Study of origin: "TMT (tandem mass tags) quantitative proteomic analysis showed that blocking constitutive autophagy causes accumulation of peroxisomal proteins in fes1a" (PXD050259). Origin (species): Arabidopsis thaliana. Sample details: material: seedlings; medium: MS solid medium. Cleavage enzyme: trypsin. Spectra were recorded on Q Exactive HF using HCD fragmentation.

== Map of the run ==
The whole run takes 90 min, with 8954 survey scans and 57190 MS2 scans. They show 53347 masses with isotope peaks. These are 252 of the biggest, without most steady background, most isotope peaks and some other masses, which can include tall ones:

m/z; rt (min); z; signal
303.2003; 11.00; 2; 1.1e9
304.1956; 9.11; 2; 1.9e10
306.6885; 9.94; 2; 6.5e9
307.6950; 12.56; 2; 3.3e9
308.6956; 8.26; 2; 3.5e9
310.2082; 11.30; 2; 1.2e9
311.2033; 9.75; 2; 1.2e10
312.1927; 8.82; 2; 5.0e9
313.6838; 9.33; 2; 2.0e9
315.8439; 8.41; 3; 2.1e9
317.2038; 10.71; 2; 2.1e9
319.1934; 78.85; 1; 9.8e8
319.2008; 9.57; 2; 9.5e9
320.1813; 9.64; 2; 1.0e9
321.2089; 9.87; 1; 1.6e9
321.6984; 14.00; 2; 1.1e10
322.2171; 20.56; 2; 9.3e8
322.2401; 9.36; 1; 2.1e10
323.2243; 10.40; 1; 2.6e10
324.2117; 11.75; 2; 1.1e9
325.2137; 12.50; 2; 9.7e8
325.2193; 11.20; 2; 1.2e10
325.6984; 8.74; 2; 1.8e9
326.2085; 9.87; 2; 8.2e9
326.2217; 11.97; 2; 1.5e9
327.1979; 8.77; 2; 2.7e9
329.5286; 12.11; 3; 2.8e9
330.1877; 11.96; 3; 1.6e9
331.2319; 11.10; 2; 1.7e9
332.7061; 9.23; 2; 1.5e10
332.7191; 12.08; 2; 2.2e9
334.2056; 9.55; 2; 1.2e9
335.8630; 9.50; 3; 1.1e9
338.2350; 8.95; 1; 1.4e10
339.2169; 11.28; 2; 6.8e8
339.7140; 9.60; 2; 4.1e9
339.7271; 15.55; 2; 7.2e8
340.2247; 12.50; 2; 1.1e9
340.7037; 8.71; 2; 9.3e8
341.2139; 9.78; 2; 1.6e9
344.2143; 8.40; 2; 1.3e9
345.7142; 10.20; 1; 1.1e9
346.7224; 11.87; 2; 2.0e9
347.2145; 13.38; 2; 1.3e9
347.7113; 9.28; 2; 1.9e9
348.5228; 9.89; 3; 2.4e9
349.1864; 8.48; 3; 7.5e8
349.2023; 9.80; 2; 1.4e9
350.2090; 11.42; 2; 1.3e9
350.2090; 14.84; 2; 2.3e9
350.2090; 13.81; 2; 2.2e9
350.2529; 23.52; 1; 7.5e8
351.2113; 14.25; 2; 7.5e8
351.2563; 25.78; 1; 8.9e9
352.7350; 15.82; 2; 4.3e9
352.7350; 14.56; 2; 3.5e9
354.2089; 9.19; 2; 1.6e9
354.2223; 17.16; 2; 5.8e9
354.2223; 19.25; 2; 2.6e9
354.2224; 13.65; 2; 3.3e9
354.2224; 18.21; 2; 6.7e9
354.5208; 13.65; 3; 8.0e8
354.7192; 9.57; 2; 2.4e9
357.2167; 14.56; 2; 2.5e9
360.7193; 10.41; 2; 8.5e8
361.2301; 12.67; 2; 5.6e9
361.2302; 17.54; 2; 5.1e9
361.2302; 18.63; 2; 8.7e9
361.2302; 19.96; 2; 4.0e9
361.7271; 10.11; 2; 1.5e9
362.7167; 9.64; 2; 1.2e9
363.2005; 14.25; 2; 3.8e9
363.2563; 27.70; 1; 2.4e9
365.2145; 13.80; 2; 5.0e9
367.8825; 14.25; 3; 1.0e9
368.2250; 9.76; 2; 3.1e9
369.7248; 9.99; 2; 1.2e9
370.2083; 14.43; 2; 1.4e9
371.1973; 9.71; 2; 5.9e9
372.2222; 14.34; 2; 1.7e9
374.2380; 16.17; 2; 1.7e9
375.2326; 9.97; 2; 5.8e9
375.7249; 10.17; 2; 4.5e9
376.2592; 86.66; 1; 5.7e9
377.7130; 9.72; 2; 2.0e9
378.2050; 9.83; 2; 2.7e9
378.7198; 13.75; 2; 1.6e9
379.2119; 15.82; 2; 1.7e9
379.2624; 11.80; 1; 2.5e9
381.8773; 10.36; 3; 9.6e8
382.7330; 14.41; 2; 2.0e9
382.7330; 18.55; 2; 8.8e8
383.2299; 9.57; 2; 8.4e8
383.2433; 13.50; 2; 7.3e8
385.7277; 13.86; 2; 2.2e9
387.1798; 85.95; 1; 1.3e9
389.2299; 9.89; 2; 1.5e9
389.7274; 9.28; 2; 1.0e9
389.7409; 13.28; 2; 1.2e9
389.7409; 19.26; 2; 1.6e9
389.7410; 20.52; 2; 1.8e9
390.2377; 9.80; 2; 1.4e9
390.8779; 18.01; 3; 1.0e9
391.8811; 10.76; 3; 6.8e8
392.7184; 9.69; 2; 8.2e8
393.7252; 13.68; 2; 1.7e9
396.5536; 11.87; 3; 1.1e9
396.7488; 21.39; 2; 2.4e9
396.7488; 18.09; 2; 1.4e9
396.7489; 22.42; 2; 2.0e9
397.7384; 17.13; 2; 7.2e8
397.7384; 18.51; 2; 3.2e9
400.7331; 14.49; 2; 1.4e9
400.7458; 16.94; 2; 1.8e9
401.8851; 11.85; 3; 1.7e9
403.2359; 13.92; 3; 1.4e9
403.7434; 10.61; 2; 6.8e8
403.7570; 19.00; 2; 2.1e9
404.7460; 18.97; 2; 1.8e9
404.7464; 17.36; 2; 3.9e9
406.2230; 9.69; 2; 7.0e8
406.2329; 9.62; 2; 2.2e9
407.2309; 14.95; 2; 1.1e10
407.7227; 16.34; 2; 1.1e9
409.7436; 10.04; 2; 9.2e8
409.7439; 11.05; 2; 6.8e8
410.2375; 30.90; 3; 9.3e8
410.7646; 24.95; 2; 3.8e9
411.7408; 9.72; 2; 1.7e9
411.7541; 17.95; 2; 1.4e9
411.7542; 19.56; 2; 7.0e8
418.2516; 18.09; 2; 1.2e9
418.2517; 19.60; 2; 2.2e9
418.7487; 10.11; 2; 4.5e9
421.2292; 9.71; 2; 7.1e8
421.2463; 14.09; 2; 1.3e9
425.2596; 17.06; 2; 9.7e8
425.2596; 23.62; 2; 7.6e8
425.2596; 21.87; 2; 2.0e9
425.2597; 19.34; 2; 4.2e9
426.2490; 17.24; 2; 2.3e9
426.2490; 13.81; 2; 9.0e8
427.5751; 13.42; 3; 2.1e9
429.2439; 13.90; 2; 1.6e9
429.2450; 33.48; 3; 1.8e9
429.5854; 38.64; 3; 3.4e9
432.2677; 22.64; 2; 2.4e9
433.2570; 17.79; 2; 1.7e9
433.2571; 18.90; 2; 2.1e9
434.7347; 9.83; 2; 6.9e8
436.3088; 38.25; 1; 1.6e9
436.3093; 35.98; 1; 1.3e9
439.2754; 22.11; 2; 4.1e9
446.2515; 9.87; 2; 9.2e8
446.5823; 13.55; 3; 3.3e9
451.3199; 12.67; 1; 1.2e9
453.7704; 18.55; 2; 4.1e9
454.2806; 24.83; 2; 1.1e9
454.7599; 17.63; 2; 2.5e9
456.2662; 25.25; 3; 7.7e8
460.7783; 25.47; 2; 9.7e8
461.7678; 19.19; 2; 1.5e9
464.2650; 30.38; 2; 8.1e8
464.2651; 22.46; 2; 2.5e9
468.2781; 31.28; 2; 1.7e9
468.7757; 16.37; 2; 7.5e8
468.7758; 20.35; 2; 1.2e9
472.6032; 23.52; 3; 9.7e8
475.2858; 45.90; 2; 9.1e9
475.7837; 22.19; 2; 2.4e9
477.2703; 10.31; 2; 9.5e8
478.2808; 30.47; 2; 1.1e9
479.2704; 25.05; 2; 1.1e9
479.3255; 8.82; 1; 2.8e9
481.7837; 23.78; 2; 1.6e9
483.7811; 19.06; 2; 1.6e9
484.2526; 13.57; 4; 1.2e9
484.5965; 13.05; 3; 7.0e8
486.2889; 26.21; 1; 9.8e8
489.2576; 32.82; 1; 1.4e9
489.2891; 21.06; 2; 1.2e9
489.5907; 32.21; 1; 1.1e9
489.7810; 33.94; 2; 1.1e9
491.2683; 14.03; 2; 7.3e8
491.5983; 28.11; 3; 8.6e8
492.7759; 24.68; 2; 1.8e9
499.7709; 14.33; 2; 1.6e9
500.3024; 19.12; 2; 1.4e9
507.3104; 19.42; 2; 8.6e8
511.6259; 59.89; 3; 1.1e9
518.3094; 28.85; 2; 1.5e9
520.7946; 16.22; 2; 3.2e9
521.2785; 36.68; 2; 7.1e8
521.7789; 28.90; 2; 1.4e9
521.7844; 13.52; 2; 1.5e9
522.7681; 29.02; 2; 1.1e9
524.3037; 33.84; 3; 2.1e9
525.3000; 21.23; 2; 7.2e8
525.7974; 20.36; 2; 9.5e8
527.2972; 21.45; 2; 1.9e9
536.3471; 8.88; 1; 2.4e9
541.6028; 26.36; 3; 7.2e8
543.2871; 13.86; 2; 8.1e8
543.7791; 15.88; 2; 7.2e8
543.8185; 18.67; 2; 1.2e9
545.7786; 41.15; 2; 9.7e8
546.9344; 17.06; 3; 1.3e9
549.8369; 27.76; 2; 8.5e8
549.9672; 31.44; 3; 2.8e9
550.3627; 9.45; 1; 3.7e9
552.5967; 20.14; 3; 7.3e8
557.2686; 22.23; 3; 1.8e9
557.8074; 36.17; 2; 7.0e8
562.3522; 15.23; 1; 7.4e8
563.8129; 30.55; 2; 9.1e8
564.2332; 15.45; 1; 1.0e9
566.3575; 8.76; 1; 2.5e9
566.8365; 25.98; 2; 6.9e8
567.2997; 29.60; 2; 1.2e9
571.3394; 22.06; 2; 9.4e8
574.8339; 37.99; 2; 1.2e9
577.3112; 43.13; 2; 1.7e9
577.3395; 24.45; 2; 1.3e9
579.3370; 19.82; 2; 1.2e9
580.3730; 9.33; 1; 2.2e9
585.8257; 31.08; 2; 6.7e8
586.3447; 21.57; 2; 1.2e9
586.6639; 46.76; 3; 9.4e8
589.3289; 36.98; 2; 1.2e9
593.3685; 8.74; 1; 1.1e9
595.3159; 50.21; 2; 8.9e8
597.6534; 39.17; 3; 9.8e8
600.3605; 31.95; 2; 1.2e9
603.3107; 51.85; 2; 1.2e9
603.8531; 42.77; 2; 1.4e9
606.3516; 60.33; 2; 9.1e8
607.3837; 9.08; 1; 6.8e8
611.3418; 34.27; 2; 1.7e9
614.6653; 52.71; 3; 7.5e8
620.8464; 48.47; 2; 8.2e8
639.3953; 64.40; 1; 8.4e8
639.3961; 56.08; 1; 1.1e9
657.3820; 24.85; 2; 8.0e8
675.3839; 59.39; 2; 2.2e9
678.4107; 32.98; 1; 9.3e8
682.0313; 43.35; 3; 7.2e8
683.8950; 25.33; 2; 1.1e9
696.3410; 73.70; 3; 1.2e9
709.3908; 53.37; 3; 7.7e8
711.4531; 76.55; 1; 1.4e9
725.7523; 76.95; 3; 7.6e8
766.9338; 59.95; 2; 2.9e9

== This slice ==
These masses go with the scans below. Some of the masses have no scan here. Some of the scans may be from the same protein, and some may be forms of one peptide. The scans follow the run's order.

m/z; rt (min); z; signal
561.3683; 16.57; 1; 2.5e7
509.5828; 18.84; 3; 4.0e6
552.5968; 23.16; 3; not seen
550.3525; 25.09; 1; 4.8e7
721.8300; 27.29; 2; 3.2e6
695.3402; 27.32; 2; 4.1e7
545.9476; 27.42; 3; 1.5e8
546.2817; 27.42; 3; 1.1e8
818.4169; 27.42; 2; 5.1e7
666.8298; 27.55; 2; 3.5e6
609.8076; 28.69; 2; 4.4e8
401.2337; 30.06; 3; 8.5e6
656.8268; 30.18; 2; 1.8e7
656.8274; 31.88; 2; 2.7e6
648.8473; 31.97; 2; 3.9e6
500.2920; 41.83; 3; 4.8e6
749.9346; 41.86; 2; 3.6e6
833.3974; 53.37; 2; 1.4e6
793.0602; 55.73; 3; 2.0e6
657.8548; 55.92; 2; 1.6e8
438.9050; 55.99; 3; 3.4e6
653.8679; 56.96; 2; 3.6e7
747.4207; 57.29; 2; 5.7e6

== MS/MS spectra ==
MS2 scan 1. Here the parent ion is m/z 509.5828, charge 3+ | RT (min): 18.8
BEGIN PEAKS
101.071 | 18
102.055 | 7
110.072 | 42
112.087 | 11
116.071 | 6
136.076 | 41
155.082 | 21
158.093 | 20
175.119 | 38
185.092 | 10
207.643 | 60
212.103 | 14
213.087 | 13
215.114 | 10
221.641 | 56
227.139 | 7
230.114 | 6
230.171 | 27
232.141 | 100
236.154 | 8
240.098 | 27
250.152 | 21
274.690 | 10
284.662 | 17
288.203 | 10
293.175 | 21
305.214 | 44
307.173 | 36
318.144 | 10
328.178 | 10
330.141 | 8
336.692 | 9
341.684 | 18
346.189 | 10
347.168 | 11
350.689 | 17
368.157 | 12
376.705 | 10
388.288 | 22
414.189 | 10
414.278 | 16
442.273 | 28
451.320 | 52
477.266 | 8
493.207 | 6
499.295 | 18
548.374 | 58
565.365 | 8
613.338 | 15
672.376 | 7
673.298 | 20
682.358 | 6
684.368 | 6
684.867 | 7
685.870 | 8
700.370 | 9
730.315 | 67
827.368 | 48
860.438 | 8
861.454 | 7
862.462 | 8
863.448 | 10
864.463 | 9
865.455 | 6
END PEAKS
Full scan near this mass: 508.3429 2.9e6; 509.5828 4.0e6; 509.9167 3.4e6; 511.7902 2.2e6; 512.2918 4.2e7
Peptide matches:
1. [TMTpro]-HGNSPGYYDGR | confident
From: Ribulose bisphosphate carboxylase small subunit 1A, chloroplastic (RBCS-1A, P10795)
Matched peaks: y(1) 175.119, y(2) 232.141, y(3) 347.168, y(5) 673.298, y(6) 730.315, y(7) 827.368, y(7)++ 414.189, b(1) 442.273, b(1)++ 221.641, b(2) 499.295, b(2)++ 250.152, b(3) 613.338, b(3)++ 307.173, b(4) 700.370, b(4)++ 350.689, y(1)-NH3 158.093, y(2)-NH3 215.114, y(3)-NH3 330.141, y(4)-NH3 493.207, b(4)-H2O 682.358, b(4)-H2O++ 341.684, a(1) 414.278, a(4) 672.376, internal PG 155.082, internal SP 185.092, internal PGY 318.144, imm H 110.072, imm R-NH3 112.087, imm Y 136.076, tag ion 305.214

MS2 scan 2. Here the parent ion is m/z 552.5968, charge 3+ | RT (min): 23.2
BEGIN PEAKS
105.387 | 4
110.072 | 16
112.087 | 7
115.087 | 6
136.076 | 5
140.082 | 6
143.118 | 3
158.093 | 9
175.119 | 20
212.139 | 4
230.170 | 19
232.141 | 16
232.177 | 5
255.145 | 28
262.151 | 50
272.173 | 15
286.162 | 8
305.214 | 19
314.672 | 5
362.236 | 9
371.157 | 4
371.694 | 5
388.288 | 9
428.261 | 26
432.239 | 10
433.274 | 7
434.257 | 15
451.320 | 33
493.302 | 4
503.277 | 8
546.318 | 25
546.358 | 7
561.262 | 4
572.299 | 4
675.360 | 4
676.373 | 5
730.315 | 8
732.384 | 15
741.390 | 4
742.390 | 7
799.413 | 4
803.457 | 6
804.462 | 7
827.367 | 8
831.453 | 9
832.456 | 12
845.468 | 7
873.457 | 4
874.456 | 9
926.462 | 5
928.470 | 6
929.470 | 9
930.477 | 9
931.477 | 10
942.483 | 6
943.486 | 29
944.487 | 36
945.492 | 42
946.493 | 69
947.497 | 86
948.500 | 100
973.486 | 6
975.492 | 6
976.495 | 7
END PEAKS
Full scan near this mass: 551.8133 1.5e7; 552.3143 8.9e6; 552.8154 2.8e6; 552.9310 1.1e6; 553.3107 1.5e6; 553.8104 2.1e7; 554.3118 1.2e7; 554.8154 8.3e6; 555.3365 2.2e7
Relative to scan 1, this peptide measures about 129.04 Da heavier. Shared peaks include scan 1's y(1), y(2), y(6) and y(7). Shifted by that mass, divided by the ion's charge: that scan's b(1)++ to 286.162 (b(2)++ here), b(2)++ to 314.672 (b(3)++ here), b(3)++ to 371.694 (b(4)++ here).
Peptide matches:
1. [TMTpro]-EHGNSPGYYDGR | probable
From: Ribulose bisphosphate carboxylase small subunit 1A, chloroplastic (RBCS-1A, P10795)
Matched peaks: y(1) 175.119, y(2) 232.141, y(6) 730.315, y(7) 827.367, b(1) 434.257, b(2)++ 286.162, b(3)++ 314.672, b(4)++ 371.694, b(6) 926.462, y(1)-NH3 158.093, imm H 110.072, imm R-NH3 112.087, imm Y 136.076, tag ion 305.214

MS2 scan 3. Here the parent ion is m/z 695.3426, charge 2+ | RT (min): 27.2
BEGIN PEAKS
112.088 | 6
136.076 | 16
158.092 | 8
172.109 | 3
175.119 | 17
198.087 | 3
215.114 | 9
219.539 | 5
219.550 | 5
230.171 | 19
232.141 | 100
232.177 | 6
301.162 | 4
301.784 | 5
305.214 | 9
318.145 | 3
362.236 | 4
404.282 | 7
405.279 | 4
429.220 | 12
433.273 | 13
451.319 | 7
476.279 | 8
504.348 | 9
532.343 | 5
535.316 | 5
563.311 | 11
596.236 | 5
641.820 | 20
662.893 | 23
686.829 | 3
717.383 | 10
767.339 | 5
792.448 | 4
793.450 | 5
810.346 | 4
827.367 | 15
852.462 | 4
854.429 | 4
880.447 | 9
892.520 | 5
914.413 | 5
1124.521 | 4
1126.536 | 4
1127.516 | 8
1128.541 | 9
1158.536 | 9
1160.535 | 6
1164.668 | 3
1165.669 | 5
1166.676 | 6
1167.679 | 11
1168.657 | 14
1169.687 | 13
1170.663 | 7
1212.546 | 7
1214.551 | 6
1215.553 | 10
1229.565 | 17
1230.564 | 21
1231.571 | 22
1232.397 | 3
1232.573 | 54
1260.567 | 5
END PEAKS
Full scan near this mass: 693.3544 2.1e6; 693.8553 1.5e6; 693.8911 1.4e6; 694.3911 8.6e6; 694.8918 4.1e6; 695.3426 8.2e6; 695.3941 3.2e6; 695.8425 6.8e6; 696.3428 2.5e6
Compared with scan 1, the neutral mass is about 137.06 Da lighter. The peaks in common include scan 1's y(1), y(2) and y(7). Shifted by that mass: scan 1's b(2) to 362.236 (b(1) here), b(3) to 476.279 (b(2) here), b(4) to 563.311 (b(3) here).
Peptide matches:
1. [TMTpro]-GNSPGYYDGR | confident
From: Ribulose bisphosphate carboxylase small subunit 1A, chloroplastic (RBCS-1A, P10795)
Matched peaks: y(1) 175.119, y(2) 232.141, y(7) 827.367, b(1) 362.236, b(2) 476.279, b(3) 563.311, b(5) 717.383, b(6) 880.447, b(8) 1158.536, b(9) 1215.553, y(1)-NH3 158.092, y(2)-NH3 215.114, y(7)-NH3 810.346, a(3) 535.316, precursor-NH3++ 686.829, internal PGY 318.145, internal PGYYD 596.236, imm R-NH3 112.088, imm Y 136.076, tag ion 305.214

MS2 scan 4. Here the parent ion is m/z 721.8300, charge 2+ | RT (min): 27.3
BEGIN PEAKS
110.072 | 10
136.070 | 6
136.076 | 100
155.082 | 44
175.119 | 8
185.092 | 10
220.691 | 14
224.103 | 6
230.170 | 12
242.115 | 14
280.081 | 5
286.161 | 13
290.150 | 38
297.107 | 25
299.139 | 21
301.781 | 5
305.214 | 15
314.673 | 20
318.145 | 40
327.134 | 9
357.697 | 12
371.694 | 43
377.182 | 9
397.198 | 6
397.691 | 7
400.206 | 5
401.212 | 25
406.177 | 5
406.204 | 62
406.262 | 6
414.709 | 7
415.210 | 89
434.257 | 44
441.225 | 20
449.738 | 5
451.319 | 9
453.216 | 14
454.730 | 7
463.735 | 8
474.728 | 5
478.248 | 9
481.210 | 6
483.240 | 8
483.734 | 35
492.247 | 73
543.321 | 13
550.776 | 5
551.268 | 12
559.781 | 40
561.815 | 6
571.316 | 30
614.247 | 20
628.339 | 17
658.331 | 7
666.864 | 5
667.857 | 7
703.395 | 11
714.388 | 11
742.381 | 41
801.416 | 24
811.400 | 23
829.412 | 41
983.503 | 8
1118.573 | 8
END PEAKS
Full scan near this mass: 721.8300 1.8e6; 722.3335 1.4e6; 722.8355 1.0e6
Peptide matches:
1. [TMTpro]-EHGNSPGYYD | confident
From: Ribulose bisphosphate carboxylase small subunit 1A, chloroplastic (RBCS-1A, P10795)
Matched peaks: y(2) 297.107, y(5) 614.247, b(1) 434.257, b(2) 571.316, b(3) 628.339, b(4) 742.381, b(5) 829.412, b(5)++ 415.210, b(6)++ 463.735, b(7)++ 492.247, b(5)-H2O 811.400, b(5)-H2O++ 406.204, b(6)-H2O++ 454.730, b(7)-H2O++ 483.240, b(7)-NH3++ 483.734, a(1) 406.262, a(2) 543.321, a(4) 714.388, a(5) 801.416, internal PG 155.082, internal SP 185.092, internal SPG-H2O 224.103, internal SPG 242.115, internal YY-CO 299.139, internal PGY 318.145, internal YY 327.134, internal PGYY 481.210, imm H 110.072, imm Y 136.076, tag ion 305.214

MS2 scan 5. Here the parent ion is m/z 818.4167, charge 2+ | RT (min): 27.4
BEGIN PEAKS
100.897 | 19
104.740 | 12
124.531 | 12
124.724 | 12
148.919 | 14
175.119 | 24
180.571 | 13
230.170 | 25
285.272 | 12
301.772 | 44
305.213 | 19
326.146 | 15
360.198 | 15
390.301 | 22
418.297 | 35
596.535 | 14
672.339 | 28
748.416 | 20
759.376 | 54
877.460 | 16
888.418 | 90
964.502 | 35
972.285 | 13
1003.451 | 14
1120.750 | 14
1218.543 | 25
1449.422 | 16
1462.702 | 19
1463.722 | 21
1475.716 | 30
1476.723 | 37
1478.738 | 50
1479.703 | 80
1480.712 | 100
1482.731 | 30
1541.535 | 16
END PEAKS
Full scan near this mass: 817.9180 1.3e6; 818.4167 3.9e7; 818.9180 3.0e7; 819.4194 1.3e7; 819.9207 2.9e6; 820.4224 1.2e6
Peptide matches:
1. [TMTpro]-INTDESPNTANR | confident
From: Thioredoxin M4, chloroplastic (At3g15360, Q9SEU6)
Matched peaks: y(1) 175.119, y(3) 360.198, y(6) 672.339, y(7) 759.376, y(8) 888.418, y(9) 1003.451, y(11) 1218.543, b(1) 418.297, b(4) 748.416, b(5) 877.460, b(6) 964.502, a(1) 390.301, tag ion 305.213

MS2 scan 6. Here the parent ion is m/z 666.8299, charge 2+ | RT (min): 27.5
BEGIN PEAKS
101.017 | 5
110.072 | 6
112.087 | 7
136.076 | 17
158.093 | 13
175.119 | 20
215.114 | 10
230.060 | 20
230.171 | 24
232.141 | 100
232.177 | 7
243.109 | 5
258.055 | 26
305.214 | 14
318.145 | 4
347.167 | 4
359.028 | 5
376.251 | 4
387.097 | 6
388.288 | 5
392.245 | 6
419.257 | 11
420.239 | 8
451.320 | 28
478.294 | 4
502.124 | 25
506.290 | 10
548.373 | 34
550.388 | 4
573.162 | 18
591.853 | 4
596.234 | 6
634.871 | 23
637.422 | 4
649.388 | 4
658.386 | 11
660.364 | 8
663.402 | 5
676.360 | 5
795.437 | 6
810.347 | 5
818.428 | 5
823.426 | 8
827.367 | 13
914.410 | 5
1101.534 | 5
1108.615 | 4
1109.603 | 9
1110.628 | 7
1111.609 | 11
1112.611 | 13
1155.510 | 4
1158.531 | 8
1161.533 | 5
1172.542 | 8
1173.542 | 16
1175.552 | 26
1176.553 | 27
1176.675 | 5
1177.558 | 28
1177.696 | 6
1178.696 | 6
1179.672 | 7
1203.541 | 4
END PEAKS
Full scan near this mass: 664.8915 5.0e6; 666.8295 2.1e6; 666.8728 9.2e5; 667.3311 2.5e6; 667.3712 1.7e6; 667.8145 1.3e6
Compared with scan 3, the neutral mass is about 57.03 Da lighter. The peaks in common include scan 3's y(1), y(2) and y(7). Moved by the same mass: scan 3's b(2) to 419.257 (b(1) here), b(3) to 506.290 (b(2) here), b(5) to 660.364 (b(4) here), b(6) to 823.426 (b(5) here), b(9) to 1158.531 (b(8) here).
Peptide matches:
1. [TMTpro]-NSPGYYDGR | confident
From: Ribulose bisphosphate carboxylase small subunit 1A, chloroplastic (RBCS-1A, P10795)
Matched peaks: y(1) 175.119, y(2) 232.141, y(3) 347.167, y(7) 827.367, b(1) 419.257, b(2) 506.290, b(4) 660.364, b(5) 823.426, b(8) 1158.531, y(1)-NH3 158.093, y(2)-NH3 215.114, y(7)-NH3 810.347, a(2) 478.294, a(5) 795.437, internal PGY 318.145, internal PGYYD 596.234, imm R-NH3 112.087, imm Y 136.076, tag ion 305.214

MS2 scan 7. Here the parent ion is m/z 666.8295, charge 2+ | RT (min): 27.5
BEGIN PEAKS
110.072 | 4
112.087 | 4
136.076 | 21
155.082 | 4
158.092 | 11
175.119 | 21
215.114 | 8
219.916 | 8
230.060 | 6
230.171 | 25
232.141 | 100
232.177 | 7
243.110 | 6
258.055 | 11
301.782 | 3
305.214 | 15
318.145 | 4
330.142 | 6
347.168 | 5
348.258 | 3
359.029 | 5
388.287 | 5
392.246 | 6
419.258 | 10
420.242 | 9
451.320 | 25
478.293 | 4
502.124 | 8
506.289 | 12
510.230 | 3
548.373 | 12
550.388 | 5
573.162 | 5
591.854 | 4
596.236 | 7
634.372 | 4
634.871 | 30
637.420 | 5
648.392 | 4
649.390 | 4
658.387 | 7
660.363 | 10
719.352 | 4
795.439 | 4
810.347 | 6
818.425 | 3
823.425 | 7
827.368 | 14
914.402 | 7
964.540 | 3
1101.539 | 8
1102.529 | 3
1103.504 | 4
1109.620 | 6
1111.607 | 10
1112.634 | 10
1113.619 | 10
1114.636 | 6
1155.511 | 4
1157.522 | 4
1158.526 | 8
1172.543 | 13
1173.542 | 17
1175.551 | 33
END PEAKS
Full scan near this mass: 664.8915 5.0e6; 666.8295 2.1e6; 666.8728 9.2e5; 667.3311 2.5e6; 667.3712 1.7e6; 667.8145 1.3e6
The same precursor as scan 6 and at about the same time. Recurring here: scan 6's b(1), b(2), b(4), b(5), y(1), y(2), y(3) and y(7).
Peptide matches:
1. [TMTpro]-NSPGYYDGR | confident
From: Ribulose bisphosphate carboxylase small subunit 1A, chloroplastic (RBCS-1A, P10795)
Matched peaks: y(1) 175.119, y(2) 232.141, y(3) 347.168, y(4) 510.230, y(7) 827.368, y(8) 914.402, b(1) 419.258, b(2) 506.289, b(4) 660.363, b(5) 823.425, y(1)-NH3 158.092, y(2)-NH3 215.114, y(3)-NH3 330.142, y(7)-NH3 810.347, a(2) 478.293, internal PGY 318.145, internal PGYYD 596.236, imm R-NH3 112.087, imm Y 136.076, tag ion 305.214

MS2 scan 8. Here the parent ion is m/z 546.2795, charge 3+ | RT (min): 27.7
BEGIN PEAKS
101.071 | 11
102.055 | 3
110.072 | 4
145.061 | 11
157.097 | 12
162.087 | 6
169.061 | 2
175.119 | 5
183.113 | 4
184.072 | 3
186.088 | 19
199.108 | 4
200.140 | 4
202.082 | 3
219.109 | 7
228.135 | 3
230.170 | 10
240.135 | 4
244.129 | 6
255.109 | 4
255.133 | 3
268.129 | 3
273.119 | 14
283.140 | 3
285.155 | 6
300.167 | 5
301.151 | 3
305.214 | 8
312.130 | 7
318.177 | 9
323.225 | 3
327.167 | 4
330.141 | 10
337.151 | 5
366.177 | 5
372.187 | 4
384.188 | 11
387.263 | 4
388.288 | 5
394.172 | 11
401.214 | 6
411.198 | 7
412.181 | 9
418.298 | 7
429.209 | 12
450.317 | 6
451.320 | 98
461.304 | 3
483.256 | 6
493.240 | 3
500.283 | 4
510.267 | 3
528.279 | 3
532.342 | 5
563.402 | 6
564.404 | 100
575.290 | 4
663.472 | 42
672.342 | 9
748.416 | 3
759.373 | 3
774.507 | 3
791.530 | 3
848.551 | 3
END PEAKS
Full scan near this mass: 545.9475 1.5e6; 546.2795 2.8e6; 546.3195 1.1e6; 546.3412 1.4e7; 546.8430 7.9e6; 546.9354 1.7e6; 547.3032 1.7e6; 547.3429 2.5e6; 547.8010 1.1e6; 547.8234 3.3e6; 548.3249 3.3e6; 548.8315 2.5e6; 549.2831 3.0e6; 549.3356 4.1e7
Peptide matches:
1. [TMTpro]-INTDESPNTANR with an M+1 precursor | likely
From: Thioredoxin M4, chloroplastic (At3g15360, Q9SEU6), if the peptide is right
Matched peaks: y(1) 175.119, y(5) 575.290, y(6) 672.342, y(7) 759.373, b(1) 418.298, b(2) 532.342, b(4) 748.416, imm E 102.055, tag ion 305.214

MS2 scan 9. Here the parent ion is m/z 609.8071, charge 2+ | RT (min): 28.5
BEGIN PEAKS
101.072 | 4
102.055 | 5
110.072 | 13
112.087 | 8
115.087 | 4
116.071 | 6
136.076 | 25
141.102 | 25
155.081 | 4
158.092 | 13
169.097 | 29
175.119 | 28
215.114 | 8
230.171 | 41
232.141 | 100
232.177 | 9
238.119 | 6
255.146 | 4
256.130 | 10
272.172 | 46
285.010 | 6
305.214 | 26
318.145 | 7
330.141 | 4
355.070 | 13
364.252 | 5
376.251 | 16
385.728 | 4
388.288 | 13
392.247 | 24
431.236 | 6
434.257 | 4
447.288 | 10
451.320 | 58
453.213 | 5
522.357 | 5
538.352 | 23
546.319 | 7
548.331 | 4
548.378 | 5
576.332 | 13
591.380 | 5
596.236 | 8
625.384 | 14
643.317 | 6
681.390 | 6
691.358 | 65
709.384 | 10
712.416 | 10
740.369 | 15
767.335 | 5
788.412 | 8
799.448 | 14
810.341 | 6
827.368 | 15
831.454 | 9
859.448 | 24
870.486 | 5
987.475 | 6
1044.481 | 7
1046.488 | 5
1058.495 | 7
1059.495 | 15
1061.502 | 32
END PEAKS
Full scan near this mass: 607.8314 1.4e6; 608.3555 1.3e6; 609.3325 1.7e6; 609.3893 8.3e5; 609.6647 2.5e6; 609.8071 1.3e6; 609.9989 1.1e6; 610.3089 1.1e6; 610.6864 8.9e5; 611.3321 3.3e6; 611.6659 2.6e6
Against scan 7, the neutral mass is about 114.04 Da lighter. Shared peaks include scan 7's y(1), y(2) and y(7). Moved by the same mass: that scan's b(2) to 392.247 (b(1) here), b(4) to 546.319 (b(3) here), b(5) to 709.384 (b(4) here).
Peptide matches:
1. [TMTpro]-SPGYYDGR | confident
From: Ribulose bisphosphate carboxylase small subunit 1A, chloroplastic (RBCS-1A, P10795)
Matched peaks: y(1) 175.119, y(2) 232.141, y(7) 827.368, b(1) 392.247, b(3) 546.319, b(4) 709.384, b(6) 987.475, y(1)-NH3 158.092, y(2)-NH3 215.114, y(3)-NH3 330.141, y(7)-NH3 810.341, a(1) 364.252, a(4) 681.390, internal PGY 318.145, internal PGYYD 596.236, imm R-NH3 112.087, imm Y 136.076, tag ion 305.214

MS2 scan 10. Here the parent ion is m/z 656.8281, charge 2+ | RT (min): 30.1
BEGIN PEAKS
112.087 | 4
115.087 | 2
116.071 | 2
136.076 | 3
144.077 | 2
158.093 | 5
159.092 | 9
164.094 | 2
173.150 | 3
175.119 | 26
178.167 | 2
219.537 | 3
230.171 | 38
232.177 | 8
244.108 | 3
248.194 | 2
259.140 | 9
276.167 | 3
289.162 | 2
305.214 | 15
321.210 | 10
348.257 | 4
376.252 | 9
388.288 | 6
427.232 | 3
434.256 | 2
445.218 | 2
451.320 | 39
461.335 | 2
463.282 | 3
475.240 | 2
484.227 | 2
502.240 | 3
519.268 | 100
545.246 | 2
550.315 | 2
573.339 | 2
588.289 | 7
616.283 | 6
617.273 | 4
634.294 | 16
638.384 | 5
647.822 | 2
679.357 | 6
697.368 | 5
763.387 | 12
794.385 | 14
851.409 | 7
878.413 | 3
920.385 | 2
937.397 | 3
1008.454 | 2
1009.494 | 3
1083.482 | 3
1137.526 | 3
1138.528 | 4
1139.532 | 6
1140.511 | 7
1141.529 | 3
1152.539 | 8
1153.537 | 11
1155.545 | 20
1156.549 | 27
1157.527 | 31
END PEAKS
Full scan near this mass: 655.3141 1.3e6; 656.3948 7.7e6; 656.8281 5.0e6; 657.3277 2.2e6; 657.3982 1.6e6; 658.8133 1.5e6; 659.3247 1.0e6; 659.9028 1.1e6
Peptide matches:
1. [TMTpro]-ASSEN[Deamidated]GWTR | confident
From: Glucose-6-phosphate 1-dehydrogenase 1, chloroplastic (G6PD1, Q43727)
Matched peaks: y(1) 175.119, y(2) 276.167, y(4) 519.268, y(5) 634.294, y(8) 937.397, b(1) 376.252, b(2) 463.282, b(3) 550.315, b(4) 679.357, b(5) 794.385, b(6) 851.409, b(8) 1138.528, y(1)-NH3 158.093, y(2)-NH3 259.140, y(3)-NH3 445.218, y(4)-NH3 502.240, y(5)-H2O 616.283, y(5)-NH3 617.273, a(1) 348.257, precursor-H2O++ 647.822, internal GW 244.108, imm R-NH3 112.087, imm W 159.092, tag ion 305.214

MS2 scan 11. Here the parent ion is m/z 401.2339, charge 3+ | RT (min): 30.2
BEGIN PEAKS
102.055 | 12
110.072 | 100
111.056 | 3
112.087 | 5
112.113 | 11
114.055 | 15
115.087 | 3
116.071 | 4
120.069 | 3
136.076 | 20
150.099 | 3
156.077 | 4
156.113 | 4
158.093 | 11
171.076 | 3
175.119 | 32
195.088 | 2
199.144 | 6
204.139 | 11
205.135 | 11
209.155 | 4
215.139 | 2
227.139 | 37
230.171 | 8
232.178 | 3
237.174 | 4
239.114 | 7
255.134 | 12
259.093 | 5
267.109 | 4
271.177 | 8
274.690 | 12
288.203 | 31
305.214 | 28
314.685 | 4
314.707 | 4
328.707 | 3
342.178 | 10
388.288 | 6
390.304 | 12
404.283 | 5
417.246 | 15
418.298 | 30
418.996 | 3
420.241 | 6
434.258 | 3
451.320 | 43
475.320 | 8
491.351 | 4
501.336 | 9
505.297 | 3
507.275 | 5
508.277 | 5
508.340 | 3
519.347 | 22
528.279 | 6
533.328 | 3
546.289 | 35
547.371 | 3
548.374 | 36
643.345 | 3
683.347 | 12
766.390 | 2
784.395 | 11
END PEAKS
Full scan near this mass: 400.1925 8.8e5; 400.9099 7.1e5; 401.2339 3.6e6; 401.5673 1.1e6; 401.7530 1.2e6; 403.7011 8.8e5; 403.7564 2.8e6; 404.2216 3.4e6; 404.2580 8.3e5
Peptide matches:
1. [TMTpro]-LTHEELR | confident
From: Glucose-6-phosphate 1-dehydrogenase 1, chloroplastic (G6PD1, Q43727)
Matched peaks: y(1) 175.119, y(2) 288.203, y(3) 417.246, y(4) 546.289, y(5) 683.347, y(5)++ 342.178, y(6) 784.395, b(1) 418.298, b(2) 519.347, b(3)++ 328.707, y(1)-NH3 158.093, y(2)-NH3 271.177, y(4)-H2O 528.279, y(6)-H2O 766.390, b(2)-H2O 501.336, a(1) 390.304, a(2) 491.351, internal TH 239.114, internal EE 259.093, internal HE 267.109, imm E 102.055, imm H 110.072, imm R-NH3 112.087, tag ion 305.214

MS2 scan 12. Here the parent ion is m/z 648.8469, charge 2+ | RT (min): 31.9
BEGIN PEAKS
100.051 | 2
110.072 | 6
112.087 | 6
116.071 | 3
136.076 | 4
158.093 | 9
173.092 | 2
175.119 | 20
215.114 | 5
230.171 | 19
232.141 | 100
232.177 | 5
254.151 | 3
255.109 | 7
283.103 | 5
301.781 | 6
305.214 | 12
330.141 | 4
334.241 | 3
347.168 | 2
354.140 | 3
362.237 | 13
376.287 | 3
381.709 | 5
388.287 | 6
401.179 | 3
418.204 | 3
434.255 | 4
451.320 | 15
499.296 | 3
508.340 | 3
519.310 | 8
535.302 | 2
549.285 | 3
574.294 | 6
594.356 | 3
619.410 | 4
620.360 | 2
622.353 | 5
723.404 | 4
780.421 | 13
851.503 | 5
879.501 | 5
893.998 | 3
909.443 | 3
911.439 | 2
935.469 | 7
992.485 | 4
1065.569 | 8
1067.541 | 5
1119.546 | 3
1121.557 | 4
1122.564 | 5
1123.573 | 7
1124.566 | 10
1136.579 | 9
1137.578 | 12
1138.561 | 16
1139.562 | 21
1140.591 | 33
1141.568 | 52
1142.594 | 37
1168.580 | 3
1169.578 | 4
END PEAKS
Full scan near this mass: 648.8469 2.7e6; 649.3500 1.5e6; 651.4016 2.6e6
Peptide matches:
1. [TMTpro]-GPYTGVADGR | confident
From: Protein STRICTOSIDINE SYNTHASE-LIKE 3 (SSL3, Q8VWF6)
Matched peaks: y(1) 175.119, y(2) 232.141, y(3) 347.168, y(4) 418.204, y(6) 574.294, y(9) 935.469, b(1) 362.237, b(3) 622.353, b(4) 723.404, b(5) 780.421, b(6) 879.501, b(8) 1065.569, b(9) 1122.564, y(1)-NH3 158.093, y(2)-NH3 215.114, y(3)-NH3 330.141, y(4)-NH3 401.179, a(1) 334.241, a(3) 594.356, imm R-NH3 112.087, imm Y 136.076, tag ion 305.214

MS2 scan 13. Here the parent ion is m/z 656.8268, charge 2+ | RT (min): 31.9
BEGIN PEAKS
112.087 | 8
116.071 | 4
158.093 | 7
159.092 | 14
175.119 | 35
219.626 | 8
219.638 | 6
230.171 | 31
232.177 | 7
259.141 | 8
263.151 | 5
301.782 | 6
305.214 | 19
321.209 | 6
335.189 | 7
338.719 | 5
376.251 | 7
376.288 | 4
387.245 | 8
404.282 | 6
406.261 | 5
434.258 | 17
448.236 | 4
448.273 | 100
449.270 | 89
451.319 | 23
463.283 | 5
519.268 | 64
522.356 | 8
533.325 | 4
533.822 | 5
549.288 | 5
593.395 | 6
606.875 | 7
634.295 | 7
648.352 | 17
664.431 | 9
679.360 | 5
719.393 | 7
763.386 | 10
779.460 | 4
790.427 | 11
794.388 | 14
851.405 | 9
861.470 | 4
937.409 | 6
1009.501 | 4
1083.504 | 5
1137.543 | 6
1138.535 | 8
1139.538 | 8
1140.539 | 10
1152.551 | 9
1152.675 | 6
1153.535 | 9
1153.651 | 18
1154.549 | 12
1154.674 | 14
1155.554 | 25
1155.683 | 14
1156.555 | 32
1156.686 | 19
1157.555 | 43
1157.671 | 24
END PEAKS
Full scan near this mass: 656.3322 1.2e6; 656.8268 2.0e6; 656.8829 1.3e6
The same precursor as scan 10, but 2 min later. The peaks in common include that scan's b(4), b(5), b(6), b(8), y(1), y(4), y(5) and y(8).
Peptide matches:
1. [TMTpro]-ASSEN[Deamidated]GWTR | confident
From: Glucose-6-phosphate 1-dehydrogenase 1, chloroplastic (G6PD1, Q43727)
Matched peaks: y(1) 175.119, y(4) 519.268, y(5) 634.295, y(8) 937.409, b(1) 376.251, b(2) 463.283, b(4) 679.360, b(5) 794.388, b(6) 851.405, b(8) 1138.535, y(1)-NH3 158.093, y(2)-NH3 259.141, imm R-NH3 112.087, imm W 159.092, tag ion 305.214, b(8) isotope 1139.538, b(8) 2nd isotope 1140.539

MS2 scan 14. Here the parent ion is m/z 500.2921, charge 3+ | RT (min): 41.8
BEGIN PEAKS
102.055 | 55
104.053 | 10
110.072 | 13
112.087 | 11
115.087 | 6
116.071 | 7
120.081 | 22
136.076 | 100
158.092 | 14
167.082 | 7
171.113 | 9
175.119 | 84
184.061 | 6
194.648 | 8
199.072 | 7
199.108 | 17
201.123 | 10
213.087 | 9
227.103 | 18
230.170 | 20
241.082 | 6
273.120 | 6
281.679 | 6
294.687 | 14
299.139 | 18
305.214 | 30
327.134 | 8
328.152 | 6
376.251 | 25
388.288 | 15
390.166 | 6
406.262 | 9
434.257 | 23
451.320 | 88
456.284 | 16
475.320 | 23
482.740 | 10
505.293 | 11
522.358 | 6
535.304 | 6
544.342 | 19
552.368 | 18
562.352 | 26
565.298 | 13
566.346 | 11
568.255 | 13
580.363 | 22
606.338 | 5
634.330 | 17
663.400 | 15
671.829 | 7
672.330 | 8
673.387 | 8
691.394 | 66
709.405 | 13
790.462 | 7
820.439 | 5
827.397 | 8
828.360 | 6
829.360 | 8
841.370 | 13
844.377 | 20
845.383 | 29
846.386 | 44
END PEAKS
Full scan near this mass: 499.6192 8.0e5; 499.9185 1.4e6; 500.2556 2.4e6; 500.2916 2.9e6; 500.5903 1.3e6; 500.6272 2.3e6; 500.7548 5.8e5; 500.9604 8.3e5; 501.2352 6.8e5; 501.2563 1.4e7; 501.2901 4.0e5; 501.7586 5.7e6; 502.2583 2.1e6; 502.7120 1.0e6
Peptide matches:
1. [TMTpro]-AVSEVEEK[TMTpro] | confident
From: Protein STRICTOSIDINE SYNTHASE-LIKE 3 (SSL3, Q8VWF6)
Matched peaks: y(1) 451.320, y(2) 580.363, y(3) 709.405, b(1) 376.251, b(2) 475.320, b(3) 562.352, b(4) 691.394, b(5) 790.462, y(2)-H2O++ 281.679, b(3)-H2O 544.342, b(4)-H2O 673.387, a(4) 663.400, imm E 102.055, tag ion 305.214

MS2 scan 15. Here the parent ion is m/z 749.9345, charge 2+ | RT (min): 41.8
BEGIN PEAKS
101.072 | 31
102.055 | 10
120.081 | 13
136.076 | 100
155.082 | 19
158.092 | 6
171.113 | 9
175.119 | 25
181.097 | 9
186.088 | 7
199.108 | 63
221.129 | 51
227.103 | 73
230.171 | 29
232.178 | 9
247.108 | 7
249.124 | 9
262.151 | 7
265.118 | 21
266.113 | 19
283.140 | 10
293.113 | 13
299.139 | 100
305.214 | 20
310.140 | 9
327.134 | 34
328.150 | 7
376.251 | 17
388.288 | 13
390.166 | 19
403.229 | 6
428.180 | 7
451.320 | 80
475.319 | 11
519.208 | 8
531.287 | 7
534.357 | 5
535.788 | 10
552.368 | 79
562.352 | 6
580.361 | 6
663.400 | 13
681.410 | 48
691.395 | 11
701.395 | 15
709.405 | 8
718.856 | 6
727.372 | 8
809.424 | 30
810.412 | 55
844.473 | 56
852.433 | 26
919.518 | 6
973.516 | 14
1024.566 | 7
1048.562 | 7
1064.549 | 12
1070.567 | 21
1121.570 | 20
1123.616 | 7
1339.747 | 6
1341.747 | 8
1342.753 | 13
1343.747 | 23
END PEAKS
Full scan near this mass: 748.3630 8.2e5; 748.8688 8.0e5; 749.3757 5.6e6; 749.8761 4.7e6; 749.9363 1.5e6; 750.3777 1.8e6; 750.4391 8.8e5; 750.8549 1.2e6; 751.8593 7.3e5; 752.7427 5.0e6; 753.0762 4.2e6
The same neutral mass as scan 14, in a different charge state and at about the same time. The peaks in common include scan 14's b(1), b(2), b(3), b(4), y(1), y(2) and y(3).
Peptide matches:
1. [TMTpro]-AVSEVEEK[TMTpro] | probable
From: Protein STRICTOSIDINE SYNTHASE-LIKE 3 (SSL3, Q8VWF6)
Matched peaks: y(1) 451.320, y(2) 580.361, y(3) 709.405, y(7) 1123.616, b(1) 376.251, b(2) 475.319, b(3) 562.352, b(4) 691.395, a(3) 534.357, a(4) 663.400, imm E 102.055, tag ion 305.214

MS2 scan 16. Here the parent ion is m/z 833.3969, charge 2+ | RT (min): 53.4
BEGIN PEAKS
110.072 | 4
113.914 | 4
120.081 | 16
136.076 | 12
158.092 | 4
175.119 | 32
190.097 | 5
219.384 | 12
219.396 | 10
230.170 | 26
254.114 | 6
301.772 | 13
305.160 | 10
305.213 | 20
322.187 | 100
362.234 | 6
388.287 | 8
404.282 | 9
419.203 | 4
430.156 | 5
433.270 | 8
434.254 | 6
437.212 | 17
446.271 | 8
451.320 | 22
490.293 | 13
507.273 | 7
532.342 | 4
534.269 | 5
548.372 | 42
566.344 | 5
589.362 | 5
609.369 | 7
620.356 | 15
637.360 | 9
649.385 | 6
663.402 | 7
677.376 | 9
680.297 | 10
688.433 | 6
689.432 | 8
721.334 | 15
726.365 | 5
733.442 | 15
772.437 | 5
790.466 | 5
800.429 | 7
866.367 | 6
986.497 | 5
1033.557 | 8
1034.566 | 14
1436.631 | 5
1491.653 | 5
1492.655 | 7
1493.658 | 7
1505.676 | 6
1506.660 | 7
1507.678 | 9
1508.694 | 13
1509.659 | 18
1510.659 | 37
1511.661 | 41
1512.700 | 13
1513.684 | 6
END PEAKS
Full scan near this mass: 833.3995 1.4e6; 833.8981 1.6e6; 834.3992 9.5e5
Peptide matches:
1. [TMTpro]-GQFYGEQDDFR | confident
From: Probable starch synthase 4, chloroplastic/amyloplastic (SS4, Q0WVX5)
Matched peaks: y(1) 175.119, y(2) 322.187, y(3) 437.212, y(5) 680.297, y(7) 866.367, b(1) 362.234, b(2) 490.293, b(3) 637.360, b(4) 800.429, b(6) 986.497, b(10) 1491.653, y(1)-NH3 158.092, y(2)-NH3 305.160, y(3)-H2O 419.203, a(3) 609.369, internal GEQD 430.156, imm F 120.081, imm Y 136.076, tag ion 305.213, b(10) isotope 1492.655, b(10) 2nd isotope 1493.658

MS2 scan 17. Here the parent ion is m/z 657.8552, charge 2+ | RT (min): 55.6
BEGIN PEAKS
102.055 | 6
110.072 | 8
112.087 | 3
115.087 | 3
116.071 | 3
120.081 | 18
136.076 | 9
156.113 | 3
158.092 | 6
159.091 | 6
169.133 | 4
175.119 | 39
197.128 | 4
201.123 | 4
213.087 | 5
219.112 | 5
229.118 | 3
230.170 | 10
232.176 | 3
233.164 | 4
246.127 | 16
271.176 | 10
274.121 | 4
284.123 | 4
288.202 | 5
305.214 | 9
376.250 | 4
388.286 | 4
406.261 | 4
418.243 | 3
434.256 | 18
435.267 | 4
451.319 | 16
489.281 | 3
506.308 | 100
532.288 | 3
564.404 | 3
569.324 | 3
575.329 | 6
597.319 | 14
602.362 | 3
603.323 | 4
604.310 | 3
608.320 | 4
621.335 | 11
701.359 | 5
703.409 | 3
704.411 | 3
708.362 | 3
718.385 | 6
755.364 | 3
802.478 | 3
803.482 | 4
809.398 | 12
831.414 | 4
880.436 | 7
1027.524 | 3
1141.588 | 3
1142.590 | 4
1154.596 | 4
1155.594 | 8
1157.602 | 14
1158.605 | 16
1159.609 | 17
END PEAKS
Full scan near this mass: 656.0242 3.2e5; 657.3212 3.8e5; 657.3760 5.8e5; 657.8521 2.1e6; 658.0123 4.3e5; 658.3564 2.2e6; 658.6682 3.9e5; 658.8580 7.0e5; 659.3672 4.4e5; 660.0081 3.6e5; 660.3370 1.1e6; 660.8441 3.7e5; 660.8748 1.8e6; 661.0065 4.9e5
Peptide matches:
1. [TMTpro]-EYPN[Deamidated]AFIR | confident
From: Ribulose bisphosphate carboxylase small subunit 1A, chloroplastic (RBCS-1A, P10795)
Matched peaks: y(1) 175.119, y(2) 288.202, y(3) 435.267, y(4) 506.308, y(5) 621.335, y(6) 718.385, b(1) 434.256, b(2) 597.319, b(4) 809.398, b(5) 880.436, y(1)-NH3 158.092, y(2)-NH3 271.176, y(3)-NH3 418.243, y(4)-NH3 489.281, y(5)-NH3 604.310, y(6)-NH3 701.359, a(1) 406.261, a(2) 569.324, internal PN[Deamidated] 213.087, internal AF 219.112, internal PN[Deamidated]A 284.123, imm E 102.055, imm R-NH3 112.087, imm F 120.081, imm Y 136.076, tag ion 305.214

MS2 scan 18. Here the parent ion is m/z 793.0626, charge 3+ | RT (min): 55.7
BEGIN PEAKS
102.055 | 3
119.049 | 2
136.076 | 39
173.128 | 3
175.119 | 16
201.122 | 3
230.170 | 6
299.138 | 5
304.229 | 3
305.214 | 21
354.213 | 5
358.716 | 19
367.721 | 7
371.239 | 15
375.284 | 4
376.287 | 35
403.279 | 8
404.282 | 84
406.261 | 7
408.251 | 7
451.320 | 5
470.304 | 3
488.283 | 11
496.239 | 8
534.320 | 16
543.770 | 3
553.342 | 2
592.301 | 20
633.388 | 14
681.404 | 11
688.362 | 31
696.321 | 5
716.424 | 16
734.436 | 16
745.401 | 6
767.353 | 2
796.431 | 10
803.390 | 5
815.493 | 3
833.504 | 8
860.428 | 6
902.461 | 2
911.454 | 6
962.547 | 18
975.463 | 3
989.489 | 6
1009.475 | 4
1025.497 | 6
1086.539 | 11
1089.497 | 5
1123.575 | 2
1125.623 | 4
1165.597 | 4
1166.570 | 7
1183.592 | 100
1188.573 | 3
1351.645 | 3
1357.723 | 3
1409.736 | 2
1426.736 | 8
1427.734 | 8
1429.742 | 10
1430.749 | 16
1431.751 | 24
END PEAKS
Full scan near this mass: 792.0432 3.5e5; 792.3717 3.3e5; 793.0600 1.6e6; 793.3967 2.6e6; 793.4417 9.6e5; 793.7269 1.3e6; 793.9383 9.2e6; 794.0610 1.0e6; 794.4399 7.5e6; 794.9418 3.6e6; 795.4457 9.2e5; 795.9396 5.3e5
Peptide matches:
1. [TMTpro]-TQVTVEYYNDN[Deamidated]GAM[Oxidation]VPVR | confident
From: S-adenosylmethionine synthase 2 (SAM2, P17562)
Matched peaks: y(1) 175.119, y(3) 371.239, y(4) 470.304, y(7) 745.401, y(8) 860.428, y(9) 975.463, y(10) 1089.497, b(1) 406.261, b(2) 534.320, b(3) 633.388, b(4) 734.436, b(5) 833.504, b(6) 962.547, y(3)-NH3 354.213, y(5)-CH4SO 553.342, y(7)-CH4SO 681.404, y(8)-CH4SO 796.431, y(9)-CH4SO 911.454, y(10)-CH4SO 1025.497, b(4)-H2O 716.424, b(5)-H2O 815.493, imm E 102.055, imm Y 136.076, tag ion 305.214

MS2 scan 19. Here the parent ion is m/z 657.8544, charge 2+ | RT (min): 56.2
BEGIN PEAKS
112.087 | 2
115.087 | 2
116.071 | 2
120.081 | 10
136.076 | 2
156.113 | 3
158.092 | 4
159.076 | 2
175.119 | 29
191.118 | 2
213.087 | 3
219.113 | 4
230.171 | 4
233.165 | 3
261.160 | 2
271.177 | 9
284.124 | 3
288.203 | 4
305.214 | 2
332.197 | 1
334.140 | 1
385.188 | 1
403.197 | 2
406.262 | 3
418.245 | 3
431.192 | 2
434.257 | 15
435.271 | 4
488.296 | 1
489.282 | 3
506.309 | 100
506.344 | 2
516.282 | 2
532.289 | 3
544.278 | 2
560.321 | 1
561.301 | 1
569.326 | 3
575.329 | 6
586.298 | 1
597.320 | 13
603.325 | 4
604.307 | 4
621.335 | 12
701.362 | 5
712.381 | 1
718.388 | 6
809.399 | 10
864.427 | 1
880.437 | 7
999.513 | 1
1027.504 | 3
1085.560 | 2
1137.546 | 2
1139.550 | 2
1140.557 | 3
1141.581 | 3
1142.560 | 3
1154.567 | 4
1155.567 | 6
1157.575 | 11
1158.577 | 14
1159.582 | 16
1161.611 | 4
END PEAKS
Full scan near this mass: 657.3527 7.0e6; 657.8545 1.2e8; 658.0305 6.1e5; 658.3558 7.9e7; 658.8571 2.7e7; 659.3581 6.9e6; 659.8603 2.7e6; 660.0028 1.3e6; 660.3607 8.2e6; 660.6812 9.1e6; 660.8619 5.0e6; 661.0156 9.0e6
The same precursor as scan 17. Shared peaks include that scan's b(4), b(5), y(1), y(2), y(3), y(4), y(5) and y(6).
Peptide matches:
1. [TMTpro]-EYPN[Deamidated]AFIR | confident
From: Ribulose bisphosphate carboxylase small subunit 1A, chloroplastic (RBCS-1A, P10795)
Matched peaks: y(1) 175.119, y(2) 288.203, y(3) 435.271, y(4) 506.309, y(5) 621.335, y(6) 718.388, b(1) 434.257, b(2) 597.320, b(4) 809.399, b(5) 880.437, b(6) 1027.504, y(1)-NH3 158.092, y(2)-NH3 271.177, y(3)-NH3 418.245, y(4)-H2O 488.296, y(4)-NH3 489.282, y(5)-NH3 604.307, y(6)-NH3 701.362, y(7)-NH3 864.427, a(1) 406.262, a(2) 569.326, a(6) 999.513, internal AF-CO 191.118, internal PN[Deamidated] 213.087, internal AF 219.113, internal FI-CO 233.165, internal FI 261.160, internal PN[Deamidated]A 284.124, internal AFI 332.197, internal N[Deamidated]AF 334.140, internal PN[Deamidated]AF 431.192, internal PN[Deamidated]AFI 544.278, imm R-NH3 112.087, imm F 120.081, imm Y 136.076, tag ion 305.214

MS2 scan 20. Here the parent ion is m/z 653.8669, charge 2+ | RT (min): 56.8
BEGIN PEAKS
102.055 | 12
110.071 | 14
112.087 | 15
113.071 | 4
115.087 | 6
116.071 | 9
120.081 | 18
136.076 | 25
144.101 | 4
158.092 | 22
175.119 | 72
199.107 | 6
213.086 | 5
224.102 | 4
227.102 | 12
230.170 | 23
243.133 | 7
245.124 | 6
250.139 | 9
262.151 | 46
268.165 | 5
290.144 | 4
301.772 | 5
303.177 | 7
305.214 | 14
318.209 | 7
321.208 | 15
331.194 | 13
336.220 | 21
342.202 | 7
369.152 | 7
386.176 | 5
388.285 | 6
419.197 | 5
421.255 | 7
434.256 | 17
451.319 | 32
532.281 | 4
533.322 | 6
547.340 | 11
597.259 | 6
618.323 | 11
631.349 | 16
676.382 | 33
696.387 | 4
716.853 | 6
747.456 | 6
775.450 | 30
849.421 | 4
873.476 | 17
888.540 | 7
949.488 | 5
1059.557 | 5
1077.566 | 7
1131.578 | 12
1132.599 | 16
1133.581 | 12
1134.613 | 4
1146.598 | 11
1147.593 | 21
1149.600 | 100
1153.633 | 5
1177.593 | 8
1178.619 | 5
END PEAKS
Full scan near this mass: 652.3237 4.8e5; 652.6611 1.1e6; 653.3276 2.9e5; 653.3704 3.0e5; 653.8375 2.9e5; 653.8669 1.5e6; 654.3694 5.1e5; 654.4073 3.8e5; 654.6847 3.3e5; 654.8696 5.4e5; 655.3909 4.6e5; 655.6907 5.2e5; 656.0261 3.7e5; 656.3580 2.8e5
Peptide matches: no peptide assigned

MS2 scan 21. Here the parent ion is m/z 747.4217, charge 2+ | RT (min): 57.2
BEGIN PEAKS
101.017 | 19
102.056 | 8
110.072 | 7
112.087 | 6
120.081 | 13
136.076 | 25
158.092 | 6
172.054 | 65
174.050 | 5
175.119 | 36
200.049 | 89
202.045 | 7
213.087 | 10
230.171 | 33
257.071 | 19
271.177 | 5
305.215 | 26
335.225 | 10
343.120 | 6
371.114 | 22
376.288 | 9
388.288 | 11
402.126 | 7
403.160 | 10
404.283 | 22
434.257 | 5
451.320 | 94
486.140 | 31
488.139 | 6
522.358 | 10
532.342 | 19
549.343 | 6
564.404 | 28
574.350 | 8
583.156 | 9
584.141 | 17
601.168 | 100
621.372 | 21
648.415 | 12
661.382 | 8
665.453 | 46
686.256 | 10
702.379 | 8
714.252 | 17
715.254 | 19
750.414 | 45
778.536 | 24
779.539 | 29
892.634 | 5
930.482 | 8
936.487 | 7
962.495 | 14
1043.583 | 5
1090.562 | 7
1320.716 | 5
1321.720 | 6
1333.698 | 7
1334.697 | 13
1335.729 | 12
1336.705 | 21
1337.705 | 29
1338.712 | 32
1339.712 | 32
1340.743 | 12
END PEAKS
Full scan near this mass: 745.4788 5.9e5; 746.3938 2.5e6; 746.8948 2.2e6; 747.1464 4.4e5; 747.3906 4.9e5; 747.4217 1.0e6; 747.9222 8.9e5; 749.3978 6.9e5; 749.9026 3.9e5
Peptide matches:
1. [TMTpro]-VQPDEGIYLR | confident
From: Glucose-6-phosphate 1-dehydrogenase 1, chloroplastic (G6PD1, Q43727)
Matched peaks: y(1) 175.119, y(5) 621.372, y(6) 750.414, y(8) 962.495, y(9) 1090.562, b(1) 404.283, b(2) 532.342, b(6) 930.482, y(1)-NH3 158.092, y(2)-NH3 271.177, a(1) 376.288, imm E 102.056, imm R-NH3 112.087, imm Y 136.076, tag ion 305.215

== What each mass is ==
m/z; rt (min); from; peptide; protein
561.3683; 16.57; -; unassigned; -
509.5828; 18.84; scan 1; [TMTpro]-HGNSPGYYDGR; RBCS-1A
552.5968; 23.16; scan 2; [TMTpro]-EHGNSPGYYDGR; RBCS-1A
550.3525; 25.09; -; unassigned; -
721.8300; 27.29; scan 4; [TMTpro]-EHGNSPGYYD; RBCS-1A
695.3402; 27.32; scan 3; [TMTpro]-GNSPGYYDGR; RBCS-1A
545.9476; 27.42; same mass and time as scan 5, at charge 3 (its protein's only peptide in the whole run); [TMTpro]-INTDESPNTANR; At3g15360 (rests on one peptide)
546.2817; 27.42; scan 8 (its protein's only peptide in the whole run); [TMTpro]-INTDESPNTANR with an M+1 precursor (uncertain); At3g15360, if the peptide is right (rests on one peptide)
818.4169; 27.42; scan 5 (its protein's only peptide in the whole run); [TMTpro]-INTDESPNTANR; At3g15360 (rests on one peptide)
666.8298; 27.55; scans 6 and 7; [TMTpro]-NSPGYYDGR; RBCS-1A
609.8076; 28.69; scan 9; [TMTpro]-SPGYYDGR; RBCS-1A
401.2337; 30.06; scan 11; [TMTpro]-LTHEELR; G6PD1
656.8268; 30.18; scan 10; [TMTpro]-ASSEN[Deamidated]GWTR; G6PD1
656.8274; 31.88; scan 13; [TMTpro]-ASSEN[Deamidated]GWTR; G6PD1
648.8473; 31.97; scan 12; [TMTpro]-GPYTGVADGR; SSL3
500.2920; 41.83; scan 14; [TMTpro]-AVSEVEEK[TMTpro]; SSL3
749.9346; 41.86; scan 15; [TMTpro]-AVSEVEEK[TMTpro]; SSL3
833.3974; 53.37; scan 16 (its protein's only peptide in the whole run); [TMTpro]-GQFYGEQDDFR; SS4 (rests on one peptide)
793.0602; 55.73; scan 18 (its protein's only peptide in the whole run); [TMTpro]-TQVTVEYYNDN[Deamidated]GAM[Oxidation]VPVR; SAM2 (rests on one peptide)
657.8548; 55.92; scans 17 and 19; [TMTpro]-EYPN[Deamidated]AFIR; RBCS-1A
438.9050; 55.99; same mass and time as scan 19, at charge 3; [TMTpro]-EYPN[Deamidated]AFIR; RBCS-1A
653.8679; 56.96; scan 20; unassigned; -
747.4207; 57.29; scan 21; [TMTpro]-VQPDEGIYLR; G6PD1

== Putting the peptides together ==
- Scans 1, 2, 3, 4, 6, 7, 9, 17 and 19: 7 peptides of Ribulose bisphosphate carboxylase small subunit 1A, chloroplastic (RBCS-1A, P10795). These scans cover residues 109-120 and 148-155 of its 180 residues.
- Scans 10, 11, 13 and 21: 3 peptides of Glucose-6-phosphate 1-dehydrogenase 1, chloroplastic (G6PD1, Q43727). These scans cover residues 134-140, 221-229 and 462-471 of its 576 residues.
- Scans 12, 14 and 15: 2 peptides of Protein STRICTOSIDINE SYNTHASE-LIKE 3 (SSL3, Q8VWF6). These scans cover residues 81-90 and 363-370 of its 390 residues.